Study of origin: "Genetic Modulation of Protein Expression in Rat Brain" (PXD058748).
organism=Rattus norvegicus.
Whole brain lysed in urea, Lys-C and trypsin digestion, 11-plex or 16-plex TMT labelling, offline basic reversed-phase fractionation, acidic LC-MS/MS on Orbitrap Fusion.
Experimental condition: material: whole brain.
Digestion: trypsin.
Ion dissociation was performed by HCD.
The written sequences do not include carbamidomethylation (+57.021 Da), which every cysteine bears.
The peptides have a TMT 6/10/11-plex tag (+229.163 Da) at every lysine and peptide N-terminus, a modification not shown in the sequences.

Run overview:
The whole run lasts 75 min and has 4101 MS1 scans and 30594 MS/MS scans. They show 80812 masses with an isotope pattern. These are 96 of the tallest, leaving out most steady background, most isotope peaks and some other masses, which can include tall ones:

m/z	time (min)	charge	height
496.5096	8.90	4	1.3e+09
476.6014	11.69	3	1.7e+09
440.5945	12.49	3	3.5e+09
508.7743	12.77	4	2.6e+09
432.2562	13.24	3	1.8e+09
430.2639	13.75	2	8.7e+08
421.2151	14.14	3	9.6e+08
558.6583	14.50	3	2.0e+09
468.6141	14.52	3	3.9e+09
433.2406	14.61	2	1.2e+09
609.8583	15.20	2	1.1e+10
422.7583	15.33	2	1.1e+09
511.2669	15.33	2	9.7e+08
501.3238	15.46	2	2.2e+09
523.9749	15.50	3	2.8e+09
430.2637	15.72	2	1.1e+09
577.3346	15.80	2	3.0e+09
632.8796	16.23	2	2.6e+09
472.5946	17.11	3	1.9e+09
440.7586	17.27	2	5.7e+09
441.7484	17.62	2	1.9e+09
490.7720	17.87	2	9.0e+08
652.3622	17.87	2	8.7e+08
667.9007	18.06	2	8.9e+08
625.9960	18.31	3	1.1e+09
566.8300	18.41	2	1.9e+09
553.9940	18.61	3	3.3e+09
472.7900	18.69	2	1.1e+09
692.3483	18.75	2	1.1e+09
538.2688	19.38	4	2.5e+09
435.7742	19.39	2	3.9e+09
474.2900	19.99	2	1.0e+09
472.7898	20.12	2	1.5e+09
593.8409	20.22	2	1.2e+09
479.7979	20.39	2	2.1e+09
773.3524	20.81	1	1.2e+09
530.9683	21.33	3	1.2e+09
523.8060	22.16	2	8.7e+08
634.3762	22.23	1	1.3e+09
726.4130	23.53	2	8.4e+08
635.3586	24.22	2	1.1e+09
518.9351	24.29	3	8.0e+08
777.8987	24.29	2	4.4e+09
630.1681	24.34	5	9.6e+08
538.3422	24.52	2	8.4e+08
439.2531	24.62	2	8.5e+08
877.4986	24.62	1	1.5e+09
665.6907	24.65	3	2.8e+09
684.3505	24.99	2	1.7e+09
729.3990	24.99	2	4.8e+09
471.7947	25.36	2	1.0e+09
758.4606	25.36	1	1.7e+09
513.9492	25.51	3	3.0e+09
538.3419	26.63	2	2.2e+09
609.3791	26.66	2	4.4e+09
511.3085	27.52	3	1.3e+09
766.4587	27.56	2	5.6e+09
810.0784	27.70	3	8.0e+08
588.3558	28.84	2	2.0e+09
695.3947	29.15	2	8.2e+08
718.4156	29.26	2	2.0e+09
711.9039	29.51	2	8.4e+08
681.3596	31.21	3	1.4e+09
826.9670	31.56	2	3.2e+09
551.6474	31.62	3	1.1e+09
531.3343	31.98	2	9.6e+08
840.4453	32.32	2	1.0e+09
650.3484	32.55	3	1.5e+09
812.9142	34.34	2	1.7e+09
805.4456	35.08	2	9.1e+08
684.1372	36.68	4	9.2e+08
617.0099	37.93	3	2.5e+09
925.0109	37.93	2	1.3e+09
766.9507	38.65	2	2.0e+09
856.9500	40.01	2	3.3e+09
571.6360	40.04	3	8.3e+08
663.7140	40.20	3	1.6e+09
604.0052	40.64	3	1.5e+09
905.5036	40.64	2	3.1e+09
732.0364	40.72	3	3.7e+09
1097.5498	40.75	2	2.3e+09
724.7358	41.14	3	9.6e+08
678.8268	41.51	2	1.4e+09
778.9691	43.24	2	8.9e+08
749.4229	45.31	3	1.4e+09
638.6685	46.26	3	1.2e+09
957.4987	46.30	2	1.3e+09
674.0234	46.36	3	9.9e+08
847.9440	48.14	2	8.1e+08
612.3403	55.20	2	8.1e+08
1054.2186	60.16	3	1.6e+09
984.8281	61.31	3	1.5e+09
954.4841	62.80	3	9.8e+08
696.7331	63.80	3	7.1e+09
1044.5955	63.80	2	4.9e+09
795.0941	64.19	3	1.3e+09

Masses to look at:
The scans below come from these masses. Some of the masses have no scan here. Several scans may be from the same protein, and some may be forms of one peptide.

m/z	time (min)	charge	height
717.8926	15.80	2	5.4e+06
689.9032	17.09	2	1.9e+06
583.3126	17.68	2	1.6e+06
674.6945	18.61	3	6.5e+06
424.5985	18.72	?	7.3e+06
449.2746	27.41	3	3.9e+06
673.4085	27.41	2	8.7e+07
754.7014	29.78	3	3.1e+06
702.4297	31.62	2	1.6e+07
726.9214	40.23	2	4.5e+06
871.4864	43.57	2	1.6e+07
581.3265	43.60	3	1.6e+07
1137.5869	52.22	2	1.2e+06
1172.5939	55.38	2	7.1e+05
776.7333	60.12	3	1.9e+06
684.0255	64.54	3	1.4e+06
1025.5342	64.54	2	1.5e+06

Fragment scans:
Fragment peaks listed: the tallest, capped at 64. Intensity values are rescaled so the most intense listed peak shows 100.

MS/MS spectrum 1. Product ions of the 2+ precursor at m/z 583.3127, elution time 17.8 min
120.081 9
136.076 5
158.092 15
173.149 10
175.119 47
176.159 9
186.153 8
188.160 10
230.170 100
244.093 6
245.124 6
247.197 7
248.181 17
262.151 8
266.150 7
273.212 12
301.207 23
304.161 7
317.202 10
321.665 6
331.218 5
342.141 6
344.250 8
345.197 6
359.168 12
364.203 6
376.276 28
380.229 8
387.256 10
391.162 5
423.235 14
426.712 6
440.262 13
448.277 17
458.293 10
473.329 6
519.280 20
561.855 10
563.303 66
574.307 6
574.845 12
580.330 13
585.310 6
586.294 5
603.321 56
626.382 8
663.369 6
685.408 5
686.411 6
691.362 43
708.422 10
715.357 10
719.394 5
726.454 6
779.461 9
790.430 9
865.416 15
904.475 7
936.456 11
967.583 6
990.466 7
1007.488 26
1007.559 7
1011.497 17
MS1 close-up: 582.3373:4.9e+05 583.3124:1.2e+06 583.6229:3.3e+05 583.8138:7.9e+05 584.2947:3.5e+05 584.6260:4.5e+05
Interpretation: AFDQVNSR (prob. 99%)
From: Ankyrin repeat domain 34B (Ankrd34b, D3ZKP1)
Peak identities: 120.081 -> F immonium | 158.092 -> y1-NH3 | 175.119 -> y1 | 230.170 -> tag ion | 244.093 -> internal-DQ | 245.124 -> y2-NH3 | 262.151 -> y2 | 273.212 -> a1 | 301.207 -> b1 | 359.168 -> y3-NH3 | 391.162 -> internal-FDQ | 448.277 -> b2 | 563.303 -> b3 | 574.307 -> prec-H2O^2 | 585.310 -> y5-H2O | 586.294 -> y5-NH3 | 603.321 -> y5 | 663.369 -> a4 | 691.362 -> b4 | 790.430 -> b5 | 865.416 -> y7 | 904.475 -> b6

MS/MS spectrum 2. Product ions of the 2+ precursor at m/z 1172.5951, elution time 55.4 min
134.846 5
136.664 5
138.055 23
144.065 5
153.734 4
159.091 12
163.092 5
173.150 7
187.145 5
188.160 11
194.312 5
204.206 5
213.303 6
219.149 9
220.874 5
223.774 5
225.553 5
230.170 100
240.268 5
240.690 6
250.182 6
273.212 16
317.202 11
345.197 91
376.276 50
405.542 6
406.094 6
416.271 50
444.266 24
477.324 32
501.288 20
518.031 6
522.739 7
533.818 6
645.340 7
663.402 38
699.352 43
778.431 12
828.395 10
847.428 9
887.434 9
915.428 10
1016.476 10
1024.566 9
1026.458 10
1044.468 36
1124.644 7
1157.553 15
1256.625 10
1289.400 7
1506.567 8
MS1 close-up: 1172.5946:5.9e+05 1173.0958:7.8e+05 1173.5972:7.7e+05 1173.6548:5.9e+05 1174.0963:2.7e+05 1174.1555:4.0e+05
Interpretation: DVGM[+15.9949]DESEIVFVDWTK (prob. 99%)
From: Alpha-1-acid glycoprotein (Orm1, P02764)
Peak identities: 159.091 -> W immonium | 230.170 -> tag ion | 317.202 -> a1 | 345.197 -> b1 | 376.276 -> y1 | 416.271 -> a2 | 444.266 -> b2 | 477.324 -> y2 | 501.288 -> b3 | 663.402 -> y3 | 699.352 -> b5-CH4SO | 778.431 -> y4 | 828.395 -> b6-CH4SO | 915.428 -> b7-CH4SO | 1024.566 -> y6 | 1044.468 -> b8-CH4SO | 1157.553 -> b9-CH4SO | 1256.625 -> b10-CH4SO

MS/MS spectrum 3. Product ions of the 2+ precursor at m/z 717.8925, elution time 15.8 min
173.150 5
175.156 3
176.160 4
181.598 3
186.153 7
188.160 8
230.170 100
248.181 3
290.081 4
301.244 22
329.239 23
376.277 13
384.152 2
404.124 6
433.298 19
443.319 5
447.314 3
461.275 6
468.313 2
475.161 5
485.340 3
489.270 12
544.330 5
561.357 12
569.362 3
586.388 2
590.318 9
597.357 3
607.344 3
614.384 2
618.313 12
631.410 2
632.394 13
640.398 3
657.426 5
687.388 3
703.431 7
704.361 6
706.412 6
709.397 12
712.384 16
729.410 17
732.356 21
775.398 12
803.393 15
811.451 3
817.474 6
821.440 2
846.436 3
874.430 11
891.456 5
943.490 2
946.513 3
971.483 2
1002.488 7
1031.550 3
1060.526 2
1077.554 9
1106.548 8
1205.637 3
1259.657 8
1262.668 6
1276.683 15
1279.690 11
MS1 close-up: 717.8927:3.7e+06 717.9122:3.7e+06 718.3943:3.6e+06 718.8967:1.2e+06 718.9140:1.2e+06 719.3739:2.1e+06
Interpretation: VCENAAQGK (prob. 99%)
From: Cadherin-5 (Cdh5, F1M7E5)
Peak identities: 230.170 -> tag ion | 301.244 -> a1 | 329.239 -> b1 | 376.277 -> y1 | 404.124 -> internal-CEN | 433.298 -> y2 | 461.275 -> a2 | 475.161 -> internal-CENA | 489.270 -> b2 | 544.330 -> y3-NH3 | 561.357 -> y3 | 590.318 -> a3 | 614.384 -> y4-H2O | 618.313 -> b3 | 632.394 -> y4 | 703.431 -> y5 | 704.361 -> a4 | 732.356 -> b4 | 775.398 -> a5 | 803.393 -> b5 | 817.474 -> y6 | 846.436 -> a6 | 874.430 -> b6 | 946.513 -> y7 | 1002.488 -> b7 | 1106.548 -> y8

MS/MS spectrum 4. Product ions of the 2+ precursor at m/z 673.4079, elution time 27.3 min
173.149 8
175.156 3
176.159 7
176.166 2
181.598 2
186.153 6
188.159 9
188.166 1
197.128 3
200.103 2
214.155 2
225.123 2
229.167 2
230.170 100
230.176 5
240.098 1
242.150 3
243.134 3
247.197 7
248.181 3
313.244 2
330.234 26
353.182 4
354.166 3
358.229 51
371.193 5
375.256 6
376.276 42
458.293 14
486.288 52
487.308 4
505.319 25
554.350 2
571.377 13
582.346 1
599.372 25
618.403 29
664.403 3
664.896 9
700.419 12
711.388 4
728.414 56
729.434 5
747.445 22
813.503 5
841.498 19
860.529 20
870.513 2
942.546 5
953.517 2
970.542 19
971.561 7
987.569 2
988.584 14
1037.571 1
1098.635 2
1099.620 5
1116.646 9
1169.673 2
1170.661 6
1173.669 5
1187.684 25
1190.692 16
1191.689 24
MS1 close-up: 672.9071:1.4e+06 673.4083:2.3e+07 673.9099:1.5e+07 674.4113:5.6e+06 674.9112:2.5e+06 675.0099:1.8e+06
Interpretation: QQLELEK (prob. 99%)
From: Alpha-1-acid glycoprotein (Orm1, P02764)
Peak identities: 214.155 -> internal-QL-CO | 225.123 -> internal-LE-H2O | 230.170 -> tag ion | 242.150 -> internal-QL | 243.134 -> internal-LE | 330.234 -> a1 | 353.182 -> internal-QLE-H2O | 358.229 -> b1 | 371.193 -> internal-QLE | 376.276 -> y1 | 458.293 -> a2 | 486.288 -> b2 | 487.308 -> y2-H2O | 505.319 -> y2 | 571.377 -> a3 | 582.346 -> b3-NH3 | 599.372 -> b3 | 618.403 -> y3 | 664.403 -> prec-H2O^2 | 664.896 -> prec-NH3^2 | 700.419 -> a4 | 711.388 -> b4-NH3 | 728.414 -> b4 | 729.434 -> y4-H2O | 747.445 -> y4 | 813.503 -> a5 | 841.498 -> b5 | 860.529 -> y5 | 942.546 -> a6 | 953.517 -> b6-NH3 | 970.542 -> b6 | 971.561 -> y6-NH3 | 988.584 -> y6

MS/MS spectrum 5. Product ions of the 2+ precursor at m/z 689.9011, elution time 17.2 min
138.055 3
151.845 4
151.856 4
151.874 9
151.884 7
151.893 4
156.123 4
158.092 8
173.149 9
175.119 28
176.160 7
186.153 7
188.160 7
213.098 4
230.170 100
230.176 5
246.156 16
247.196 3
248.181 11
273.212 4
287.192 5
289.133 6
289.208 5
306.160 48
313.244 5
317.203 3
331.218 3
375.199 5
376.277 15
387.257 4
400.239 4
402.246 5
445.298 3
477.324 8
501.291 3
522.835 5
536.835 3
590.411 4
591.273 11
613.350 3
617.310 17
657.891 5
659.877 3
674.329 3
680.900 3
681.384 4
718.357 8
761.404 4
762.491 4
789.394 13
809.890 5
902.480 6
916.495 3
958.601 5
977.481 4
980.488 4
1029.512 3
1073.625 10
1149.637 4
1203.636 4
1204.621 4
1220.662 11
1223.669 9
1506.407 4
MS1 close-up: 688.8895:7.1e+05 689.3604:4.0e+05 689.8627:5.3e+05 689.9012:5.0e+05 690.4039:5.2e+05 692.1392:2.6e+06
Interpretation: GQSDTAITK (prob. 99%)
From: DNA replication licensing factor MCM4 (Mcm4, A6JSR9)
Peak identities: 230.170 -> tag ion | 287.192 -> b1 | 376.277 -> y1 | 387.257 -> a2 | 477.324 -> y2 | 590.411 -> y3 | 617.310 -> b4 | 680.900 -> prec-H2O^2 | 681.384 -> prec-NH3^2 | 718.357 -> b5 | 761.404 -> a6 | 762.491 -> y5 | 789.394 -> b6 | 902.480 -> b7

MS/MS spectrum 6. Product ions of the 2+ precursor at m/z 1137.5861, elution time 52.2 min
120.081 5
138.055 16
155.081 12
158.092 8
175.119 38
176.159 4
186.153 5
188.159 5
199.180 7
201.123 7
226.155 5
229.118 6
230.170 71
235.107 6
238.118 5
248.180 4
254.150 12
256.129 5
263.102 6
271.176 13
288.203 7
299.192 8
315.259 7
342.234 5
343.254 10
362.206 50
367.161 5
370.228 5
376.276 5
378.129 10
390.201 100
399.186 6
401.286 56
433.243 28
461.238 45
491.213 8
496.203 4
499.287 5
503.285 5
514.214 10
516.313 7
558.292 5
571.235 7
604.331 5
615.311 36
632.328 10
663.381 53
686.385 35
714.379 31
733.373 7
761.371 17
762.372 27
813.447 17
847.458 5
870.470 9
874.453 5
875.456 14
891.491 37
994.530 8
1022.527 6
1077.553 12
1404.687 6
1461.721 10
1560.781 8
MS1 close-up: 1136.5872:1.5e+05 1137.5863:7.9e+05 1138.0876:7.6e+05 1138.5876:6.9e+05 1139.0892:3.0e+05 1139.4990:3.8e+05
Interpretation: CAPGVVGPTEADIDFDIIR (prob. 99%)
From: Filamin A (Flna, A0A8I5ZV49)
Peak identities: 120.081 -> F immonium | 155.081 -> internal-PG | 158.092 -> y1-NH3 | 175.119 -> y1 | 201.123 -> internal-DI-CO | 229.118 -> internal-DI | 230.170 -> tag ion | 235.107 -> internal-DF-CO | 238.118 -> internal-GPT-H2O | 254.150 -> internal-PGV | 256.129 -> internal-GPT | 263.102 -> internal-DF | 271.176 -> y2-NH3 | 288.203 -> y2 | 362.206 -> a1 | 378.129 -> internal-DFD | 390.201 -> b1 | 399.186 -> internal-PTEA | 401.286 -> y3 | 433.243 -> a2 | 461.238 -> b2 | 491.213 -> internal-DIDF | 499.287 -> y4-NH3 | 514.214 -> internal-PTEAD | 516.313 -> y4 | 558.292 -> b3 | 615.311 -> b4 | 663.381 -> y5 | 686.385 -> a5 | 714.379 -> b5 | 813.447 -> b6 | 870.470 -> b7 | 891.491 -> y7 | 1077.553 -> y9 | 1404.687 -> y12 | 1461.721 -> y13 | 1560.781 -> y14

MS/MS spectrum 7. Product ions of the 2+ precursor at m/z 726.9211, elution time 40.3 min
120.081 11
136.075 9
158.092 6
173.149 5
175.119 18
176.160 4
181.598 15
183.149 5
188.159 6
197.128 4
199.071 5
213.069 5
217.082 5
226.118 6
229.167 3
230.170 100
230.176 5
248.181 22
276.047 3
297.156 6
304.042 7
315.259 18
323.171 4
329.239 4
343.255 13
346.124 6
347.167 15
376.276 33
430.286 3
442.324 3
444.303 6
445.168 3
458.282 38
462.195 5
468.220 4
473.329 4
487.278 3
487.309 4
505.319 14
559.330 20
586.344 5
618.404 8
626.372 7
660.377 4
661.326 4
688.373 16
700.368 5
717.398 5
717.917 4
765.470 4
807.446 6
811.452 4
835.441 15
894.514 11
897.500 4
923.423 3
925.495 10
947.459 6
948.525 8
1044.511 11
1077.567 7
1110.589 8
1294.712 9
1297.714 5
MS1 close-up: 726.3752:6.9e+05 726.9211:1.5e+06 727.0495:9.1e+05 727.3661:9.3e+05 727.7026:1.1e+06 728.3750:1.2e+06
Interpretation: ITDEFIEK (prob. 99%)
From: LIX1-like protein (Lix1l, Q5PQQ7)
Peak identities: 120.081 -> F immonium | 230.170 -> tag ion | 315.259 -> a1 | 343.255 -> b1 | 346.124 -> internal-TDE | 376.276 -> y1 | 444.303 -> b2 | 487.309 -> y2-H2O | 505.319 -> y2 | 559.330 -> b3 | 618.404 -> y3 | 660.377 -> a4 | 688.373 -> b4 | 717.917 -> prec-H2O^2 | 765.470 -> y4 | 807.446 -> a5 | 835.441 -> b5 | 894.514 -> y5 | 948.525 -> b6 | 1077.567 -> b7 | 1110.589 -> y7

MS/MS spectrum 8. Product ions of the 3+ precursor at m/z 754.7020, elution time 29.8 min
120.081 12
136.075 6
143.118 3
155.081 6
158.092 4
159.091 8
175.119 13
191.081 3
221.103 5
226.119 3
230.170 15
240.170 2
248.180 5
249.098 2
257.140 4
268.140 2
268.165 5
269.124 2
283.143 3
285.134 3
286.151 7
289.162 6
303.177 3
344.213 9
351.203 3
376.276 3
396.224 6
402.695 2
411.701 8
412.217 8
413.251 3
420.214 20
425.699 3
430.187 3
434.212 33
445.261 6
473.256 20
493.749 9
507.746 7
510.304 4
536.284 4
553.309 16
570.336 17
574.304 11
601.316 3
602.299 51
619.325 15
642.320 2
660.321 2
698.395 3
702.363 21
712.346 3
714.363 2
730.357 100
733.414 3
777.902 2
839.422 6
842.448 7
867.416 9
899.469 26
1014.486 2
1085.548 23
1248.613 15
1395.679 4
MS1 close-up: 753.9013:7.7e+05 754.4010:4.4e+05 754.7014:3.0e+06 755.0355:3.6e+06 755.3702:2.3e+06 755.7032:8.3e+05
Interpretation: NEEQHFYWGGSQPGIQR (prob. 99%)
From: Contactin-associated protein 1 (Cntnap1, P97846)
Peak identities: 120.081 -> F immonium | 136.075 -> Y immonium | 155.081 -> internal-PG | 158.092 -> y1-NH3 | 159.091 -> W immonium | 175.119 -> y1 | 226.119 -> internal-QP | 230.170 -> tag ion | 257.140 -> internal-HF-CO | 268.165 -> internal-PGI | 285.134 -> internal-HF | 286.151 -> y2-NH3 | 303.177 -> y2 | 344.213 -> b1 | 396.224 -> internal-QPGI | 425.699 -> b5-NH3^2 | 434.212 -> b5^2 | 445.261 -> a2 | 473.256 -> b2 | 507.746 -> b6^2 | 553.309 -> y5-NH3 | 570.336 -> y5 | 574.304 -> a3 | 602.299 -> b3 | 698.395 -> y6 | 702.363 -> a4 | 712.346 -> b4-H2O | 730.357 -> b4 | 839.422 -> a5 | 842.448 -> y8 | 867.416 -> b5 | 899.469 -> y9 | 1014.486 -> b6 | 1085.548 -> y10 | 1248.613 -> y11 | 1395.679 -> y12

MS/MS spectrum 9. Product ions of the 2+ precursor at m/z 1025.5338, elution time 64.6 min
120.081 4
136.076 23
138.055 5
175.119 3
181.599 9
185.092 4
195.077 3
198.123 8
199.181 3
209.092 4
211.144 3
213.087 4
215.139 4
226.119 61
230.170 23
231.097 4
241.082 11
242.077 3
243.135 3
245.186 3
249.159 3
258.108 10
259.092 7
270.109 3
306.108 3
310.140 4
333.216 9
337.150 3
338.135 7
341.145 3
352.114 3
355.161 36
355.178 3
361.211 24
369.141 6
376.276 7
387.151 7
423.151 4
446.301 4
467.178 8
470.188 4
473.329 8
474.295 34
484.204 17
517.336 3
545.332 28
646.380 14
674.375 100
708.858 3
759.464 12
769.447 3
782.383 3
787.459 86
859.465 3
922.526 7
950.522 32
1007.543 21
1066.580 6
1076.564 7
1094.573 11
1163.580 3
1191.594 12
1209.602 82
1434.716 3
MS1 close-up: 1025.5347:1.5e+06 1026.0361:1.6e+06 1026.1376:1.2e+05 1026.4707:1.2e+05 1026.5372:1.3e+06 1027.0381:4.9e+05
Interpretation: MLAELYGSDPQEELII (prob. 99%)
From: Cadherin-5 (Cdh5, F1M7E5)
Peak identities: 136.076 -> Y immonium | 185.092 -> internal-DP-CO | 198.123 -> internal-PQ-CO | 213.087 -> internal-DP | 215.139 -> internal-EL-CO | 226.119 -> internal-PQ | 230.170 -> tag ion | 231.097 -> internal-EE-CO | 241.082 -> internal-EE-H2O | 243.135 -> internal-EL | 245.186 -> y2 | 258.108 -> internal-QE | 259.092 -> internal-EE | 333.216 -> a1 | 337.150 -> internal-PQE-H2O | 341.145 -> internal-DPQ | 355.161 -> internal-PQE | 361.211 -> b1 | 369.141 -> internal-QEE-H2O | 387.151 -> internal-QEE | 423.151 -> internal-YGSD | 446.301 -> a2 | 470.188 -> internal-DPQE | 474.295 -> b2 | 484.204 -> internal-PQEE | 517.336 -> a3 | 545.332 -> b3 | 646.380 -> a4 | 674.375 -> b4 | 759.464 -> a5 | 769.447 -> b5-H2O | 787.459 -> b5 | 922.526 -> a6 | 950.522 -> b6 | 1007.543 -> b7 | 1066.580 -> a8 | 1076.564 -> b8-H2O | 1094.573 -> b8 | 1191.594 -> b9-H2O | 1209.602 -> b9 | 1434.716 -> b11

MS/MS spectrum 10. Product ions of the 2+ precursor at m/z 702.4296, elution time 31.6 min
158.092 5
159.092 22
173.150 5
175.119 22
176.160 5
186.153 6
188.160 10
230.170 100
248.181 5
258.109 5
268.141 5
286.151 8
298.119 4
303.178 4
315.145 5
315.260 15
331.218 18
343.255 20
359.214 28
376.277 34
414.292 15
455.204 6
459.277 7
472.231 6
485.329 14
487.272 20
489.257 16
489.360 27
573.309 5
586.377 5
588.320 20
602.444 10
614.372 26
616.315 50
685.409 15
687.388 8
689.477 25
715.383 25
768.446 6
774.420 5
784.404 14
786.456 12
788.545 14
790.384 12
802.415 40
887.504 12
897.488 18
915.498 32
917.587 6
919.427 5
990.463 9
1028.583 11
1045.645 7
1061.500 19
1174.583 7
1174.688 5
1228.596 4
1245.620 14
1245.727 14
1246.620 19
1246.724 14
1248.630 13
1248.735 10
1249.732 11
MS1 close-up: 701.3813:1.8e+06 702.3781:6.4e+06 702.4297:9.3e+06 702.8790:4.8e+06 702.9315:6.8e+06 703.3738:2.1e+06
Interpretation: EQEVSILK (prob. 99%)
From: Myosin-9 (Myh9, Q62812)
Peak identities: 230.170 -> tag ion | 258.109 -> internal-QE | 331.218 -> a1 | 359.214 -> b1 | 376.277 -> y1 | 459.277 -> a2 | 487.272 -> b2 | 489.360 -> y2 | 588.320 -> a3 | 602.444 -> y3 | 616.315 -> b3 | 687.388 -> a4 | 689.477 -> y4 | 715.383 -> b4 | 774.420 -> a5 | 784.404 -> b5-H2O | 788.545 -> y5 | 802.415 -> b5 | 887.504 -> a6 | 897.488 -> b6-H2O | 915.498 -> b6 | 917.587 -> y6 | 1028.583 -> b7 | 1045.645 -> y7

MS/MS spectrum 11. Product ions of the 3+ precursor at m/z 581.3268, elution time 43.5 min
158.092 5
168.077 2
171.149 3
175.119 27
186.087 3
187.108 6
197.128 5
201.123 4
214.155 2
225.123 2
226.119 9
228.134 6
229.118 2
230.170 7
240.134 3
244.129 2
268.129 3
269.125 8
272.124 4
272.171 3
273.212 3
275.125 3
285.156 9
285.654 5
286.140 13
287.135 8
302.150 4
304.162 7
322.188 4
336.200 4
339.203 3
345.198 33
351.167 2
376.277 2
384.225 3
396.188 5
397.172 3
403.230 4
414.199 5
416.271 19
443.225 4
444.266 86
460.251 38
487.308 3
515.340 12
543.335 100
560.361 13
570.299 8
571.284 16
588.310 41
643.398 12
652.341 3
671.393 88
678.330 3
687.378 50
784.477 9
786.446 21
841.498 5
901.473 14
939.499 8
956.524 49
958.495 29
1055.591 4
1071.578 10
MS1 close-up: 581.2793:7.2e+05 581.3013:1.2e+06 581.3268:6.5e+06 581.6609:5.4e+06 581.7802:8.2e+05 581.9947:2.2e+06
Interpretation: DVVQLGDVVQGVER (prob. 99%)
From: Sirtuin 3 (Sirt3, A0A8I5XWT5)
Peak identities: 158.092 -> y1-NH3 | 175.119 -> y1 | 186.087 -> internal-QG | 201.123 -> internal-VE-CO | 228.134 -> internal-VQ | 229.118 -> internal-VE | 230.170 -> tag ion | 272.124 -> internal-GDV | 285.156 -> internal-VQG | 285.654 -> y5-H2O^2 | 286.140 -> internal-LGD | 287.135 -> y2-NH3 | 304.162 -> y2 | 345.198 -> b1 | 384.225 -> internal-VVQG | 403.230 -> y3 | 414.199 -> internal-QLGD | 416.271 -> a2 | 443.225 -> y4-NH3 | 444.266 -> b2 | 460.251 -> y4 | 515.340 -> a3 | 543.335 -> b3 | 570.299 -> y5-H2O | 571.284 -> y5-NH3 | 588.310 -> y5 | 643.398 -> a4 | 671.393 -> b4 | 687.378 -> y6 | 784.477 -> b5 | 786.446 -> y7 | 841.498 -> b6 | 901.473 -> y8 | 939.499 -> b7-NH3 | 956.524 -> b7 | 958.495 -> y9 | 1055.591 -> b8 | 1071.578 -> y10

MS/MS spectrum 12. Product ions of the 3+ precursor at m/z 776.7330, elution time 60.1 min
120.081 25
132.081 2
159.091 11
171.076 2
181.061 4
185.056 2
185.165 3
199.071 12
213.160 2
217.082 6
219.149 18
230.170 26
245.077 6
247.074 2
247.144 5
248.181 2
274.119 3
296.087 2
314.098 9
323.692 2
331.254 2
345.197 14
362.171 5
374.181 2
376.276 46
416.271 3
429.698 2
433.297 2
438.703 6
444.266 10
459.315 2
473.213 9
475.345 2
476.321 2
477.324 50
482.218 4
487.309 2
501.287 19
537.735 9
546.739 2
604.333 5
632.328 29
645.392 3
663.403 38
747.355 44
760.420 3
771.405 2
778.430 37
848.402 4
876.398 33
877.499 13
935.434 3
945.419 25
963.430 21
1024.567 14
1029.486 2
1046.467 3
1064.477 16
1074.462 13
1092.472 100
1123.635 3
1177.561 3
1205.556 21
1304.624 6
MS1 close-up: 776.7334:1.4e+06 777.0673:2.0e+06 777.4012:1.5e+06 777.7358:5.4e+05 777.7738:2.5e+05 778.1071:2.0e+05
Compared with scan 2, this peptide measures about 16.00 Da lighter. Recurring here: that scan's b1, b2, b3, y1, y2, y3, y4 and y6.
Interpretation: DVGMDESEIVFVDWTK (prob. 99%)
From: Alpha-1-acid glycoprotein (Orm1, P02764)
Peak identities: 120.081 -> F immonium | 159.091 -> W immonium | 185.165 -> internal-IV-CO | 199.071 -> internal-ES-H2O | 213.160 -> internal-IV | 217.082 -> internal-ES | 219.149 -> internal-VF-CO | 230.170 -> tag ion | 245.077 -> internal-DE | 247.074 -> internal-MD | 247.144 -> internal-VF | 323.692 -> y3-NH3^2 | 345.197 -> b1 | 362.171 -> internal-FVD | 376.276 -> y1 | 416.271 -> a2 | 444.266 -> b2 | 459.315 -> y2-H2O | 477.324 -> y2 | 501.287 -> b3 | 604.333 -> a4 | 632.328 -> b4 | 645.392 -> y3-H2O | 663.403 -> y3 | 747.355 -> b5 | 760.420 -> y4-H2O | 778.430 -> y4 | 848.402 -> a6 | 876.398 -> b6 | 877.499 -> y5 | 935.434 -> a7 | 945.419 -> b7-H2O | 963.430 -> b7 | 1024.567 -> y6 | 1064.477 -> a8 | 1074.462 -> b8-H2O | 1092.472 -> b8 | 1123.635 -> y7 | 1177.561 -> a9 | 1205.556 -> b9 | 1304.624 -> b10

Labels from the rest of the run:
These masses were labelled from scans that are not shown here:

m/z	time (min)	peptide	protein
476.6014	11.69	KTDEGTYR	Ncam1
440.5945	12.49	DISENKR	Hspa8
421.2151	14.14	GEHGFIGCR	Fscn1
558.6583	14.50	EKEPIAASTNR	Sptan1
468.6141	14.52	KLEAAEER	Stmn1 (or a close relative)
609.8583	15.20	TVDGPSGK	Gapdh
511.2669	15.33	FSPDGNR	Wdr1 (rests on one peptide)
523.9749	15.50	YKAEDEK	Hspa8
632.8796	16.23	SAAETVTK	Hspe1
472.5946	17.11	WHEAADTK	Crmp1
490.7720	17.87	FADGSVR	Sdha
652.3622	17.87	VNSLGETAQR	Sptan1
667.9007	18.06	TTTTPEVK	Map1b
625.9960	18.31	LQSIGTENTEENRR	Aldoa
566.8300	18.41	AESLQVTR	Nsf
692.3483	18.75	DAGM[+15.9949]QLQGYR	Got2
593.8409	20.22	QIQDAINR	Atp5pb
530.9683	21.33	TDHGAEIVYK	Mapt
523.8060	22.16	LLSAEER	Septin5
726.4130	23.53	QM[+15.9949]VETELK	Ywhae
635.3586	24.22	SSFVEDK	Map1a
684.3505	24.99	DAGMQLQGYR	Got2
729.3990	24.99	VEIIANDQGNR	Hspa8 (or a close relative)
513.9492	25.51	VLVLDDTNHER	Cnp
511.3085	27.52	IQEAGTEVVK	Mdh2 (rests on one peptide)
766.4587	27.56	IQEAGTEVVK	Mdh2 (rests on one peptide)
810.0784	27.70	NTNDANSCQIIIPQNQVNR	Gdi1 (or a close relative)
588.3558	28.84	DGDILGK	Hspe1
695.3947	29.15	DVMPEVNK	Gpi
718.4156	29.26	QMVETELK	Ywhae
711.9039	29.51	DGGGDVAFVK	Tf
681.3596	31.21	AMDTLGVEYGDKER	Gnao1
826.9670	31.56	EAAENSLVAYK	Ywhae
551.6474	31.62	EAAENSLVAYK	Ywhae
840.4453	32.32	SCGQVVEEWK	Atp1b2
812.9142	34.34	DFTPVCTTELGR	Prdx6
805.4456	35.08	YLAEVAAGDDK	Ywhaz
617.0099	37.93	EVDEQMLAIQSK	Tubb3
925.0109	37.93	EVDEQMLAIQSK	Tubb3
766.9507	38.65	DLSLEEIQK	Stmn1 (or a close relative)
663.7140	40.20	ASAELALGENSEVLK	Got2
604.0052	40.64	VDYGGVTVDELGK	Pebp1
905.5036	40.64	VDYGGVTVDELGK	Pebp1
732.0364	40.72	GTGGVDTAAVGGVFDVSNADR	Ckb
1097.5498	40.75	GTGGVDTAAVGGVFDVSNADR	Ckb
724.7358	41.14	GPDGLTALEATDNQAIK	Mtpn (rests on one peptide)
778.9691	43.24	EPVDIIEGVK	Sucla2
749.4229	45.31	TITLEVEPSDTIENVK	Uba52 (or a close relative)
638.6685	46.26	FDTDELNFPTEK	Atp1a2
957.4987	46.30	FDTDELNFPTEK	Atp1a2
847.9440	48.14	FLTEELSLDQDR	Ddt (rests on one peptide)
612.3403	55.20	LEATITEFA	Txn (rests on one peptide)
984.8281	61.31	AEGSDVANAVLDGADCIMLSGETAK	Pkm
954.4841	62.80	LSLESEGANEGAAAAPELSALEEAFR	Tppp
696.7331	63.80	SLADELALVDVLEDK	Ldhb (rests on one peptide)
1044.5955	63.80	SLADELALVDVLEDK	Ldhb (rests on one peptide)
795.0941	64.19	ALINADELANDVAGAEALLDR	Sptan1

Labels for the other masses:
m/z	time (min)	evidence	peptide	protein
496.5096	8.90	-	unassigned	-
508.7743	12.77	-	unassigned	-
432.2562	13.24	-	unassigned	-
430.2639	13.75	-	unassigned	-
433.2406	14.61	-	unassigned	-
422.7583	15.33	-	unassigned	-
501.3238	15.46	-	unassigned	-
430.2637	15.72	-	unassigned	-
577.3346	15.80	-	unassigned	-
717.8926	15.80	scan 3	VCENAAQGK	Cdh5
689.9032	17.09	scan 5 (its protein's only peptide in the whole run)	GQSDTAITK	Mcm4 (rests on one peptide)
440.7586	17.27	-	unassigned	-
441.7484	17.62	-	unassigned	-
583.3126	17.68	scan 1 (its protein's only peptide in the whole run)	AFDQVNSR	Ankrd34b (rests on one peptide)
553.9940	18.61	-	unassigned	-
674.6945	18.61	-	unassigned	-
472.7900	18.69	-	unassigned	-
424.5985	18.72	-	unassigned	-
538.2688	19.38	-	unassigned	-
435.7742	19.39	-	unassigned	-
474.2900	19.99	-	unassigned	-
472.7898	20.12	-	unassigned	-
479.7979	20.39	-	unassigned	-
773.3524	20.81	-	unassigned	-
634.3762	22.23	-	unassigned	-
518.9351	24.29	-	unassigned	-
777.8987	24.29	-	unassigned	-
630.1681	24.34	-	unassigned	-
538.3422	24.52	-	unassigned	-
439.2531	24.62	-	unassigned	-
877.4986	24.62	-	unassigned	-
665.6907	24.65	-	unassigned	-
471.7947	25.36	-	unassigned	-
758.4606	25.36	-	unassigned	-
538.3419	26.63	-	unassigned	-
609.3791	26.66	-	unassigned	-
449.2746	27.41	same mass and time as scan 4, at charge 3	QQLELEK	Orm1
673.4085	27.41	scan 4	QQLELEK	Orm1
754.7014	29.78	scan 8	NEEQHFYWGGSQPGIQR	Cntnap1
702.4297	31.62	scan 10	EQEVSILK	Myh9
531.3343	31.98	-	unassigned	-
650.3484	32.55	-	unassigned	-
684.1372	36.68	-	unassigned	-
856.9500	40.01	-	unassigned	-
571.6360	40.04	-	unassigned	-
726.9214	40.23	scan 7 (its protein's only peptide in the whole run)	ITDEFIEK	Lix1l (rests on one peptide)
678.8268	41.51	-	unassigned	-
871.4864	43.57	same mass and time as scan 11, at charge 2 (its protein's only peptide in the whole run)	DVVQLGDVVQGVER	Sirt3 (rests on one peptide)
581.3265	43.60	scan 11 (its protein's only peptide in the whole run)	DVVQLGDVVQGVER	Sirt3 (rests on one peptide)
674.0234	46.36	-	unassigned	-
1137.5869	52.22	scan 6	CAPGVVGPTEADIDFDIIR	Flna
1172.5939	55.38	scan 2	DVGM[+15.9949]DESEIVFVDWTK	Orm1
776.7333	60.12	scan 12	DVGMDESEIVFVDWTK	Orm1
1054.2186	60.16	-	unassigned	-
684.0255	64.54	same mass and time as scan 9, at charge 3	MLAELYGSDPQEELII	Cdh5
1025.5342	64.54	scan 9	MLAELYGSDPQEELII	Cdh5

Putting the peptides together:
- Scans 2, 4 and 12: 2 peptides of Alpha-1-acid glycoprotein (Orm1, P02764). These scans cover residues 165-180 and 189-195 of its 205 residues.
- Scans 3 and 9: 2 peptides of Cadherin-5 (Cdh5, F1M7E5). These scans cover residues 478-486 and 762-777 of its 777 residues.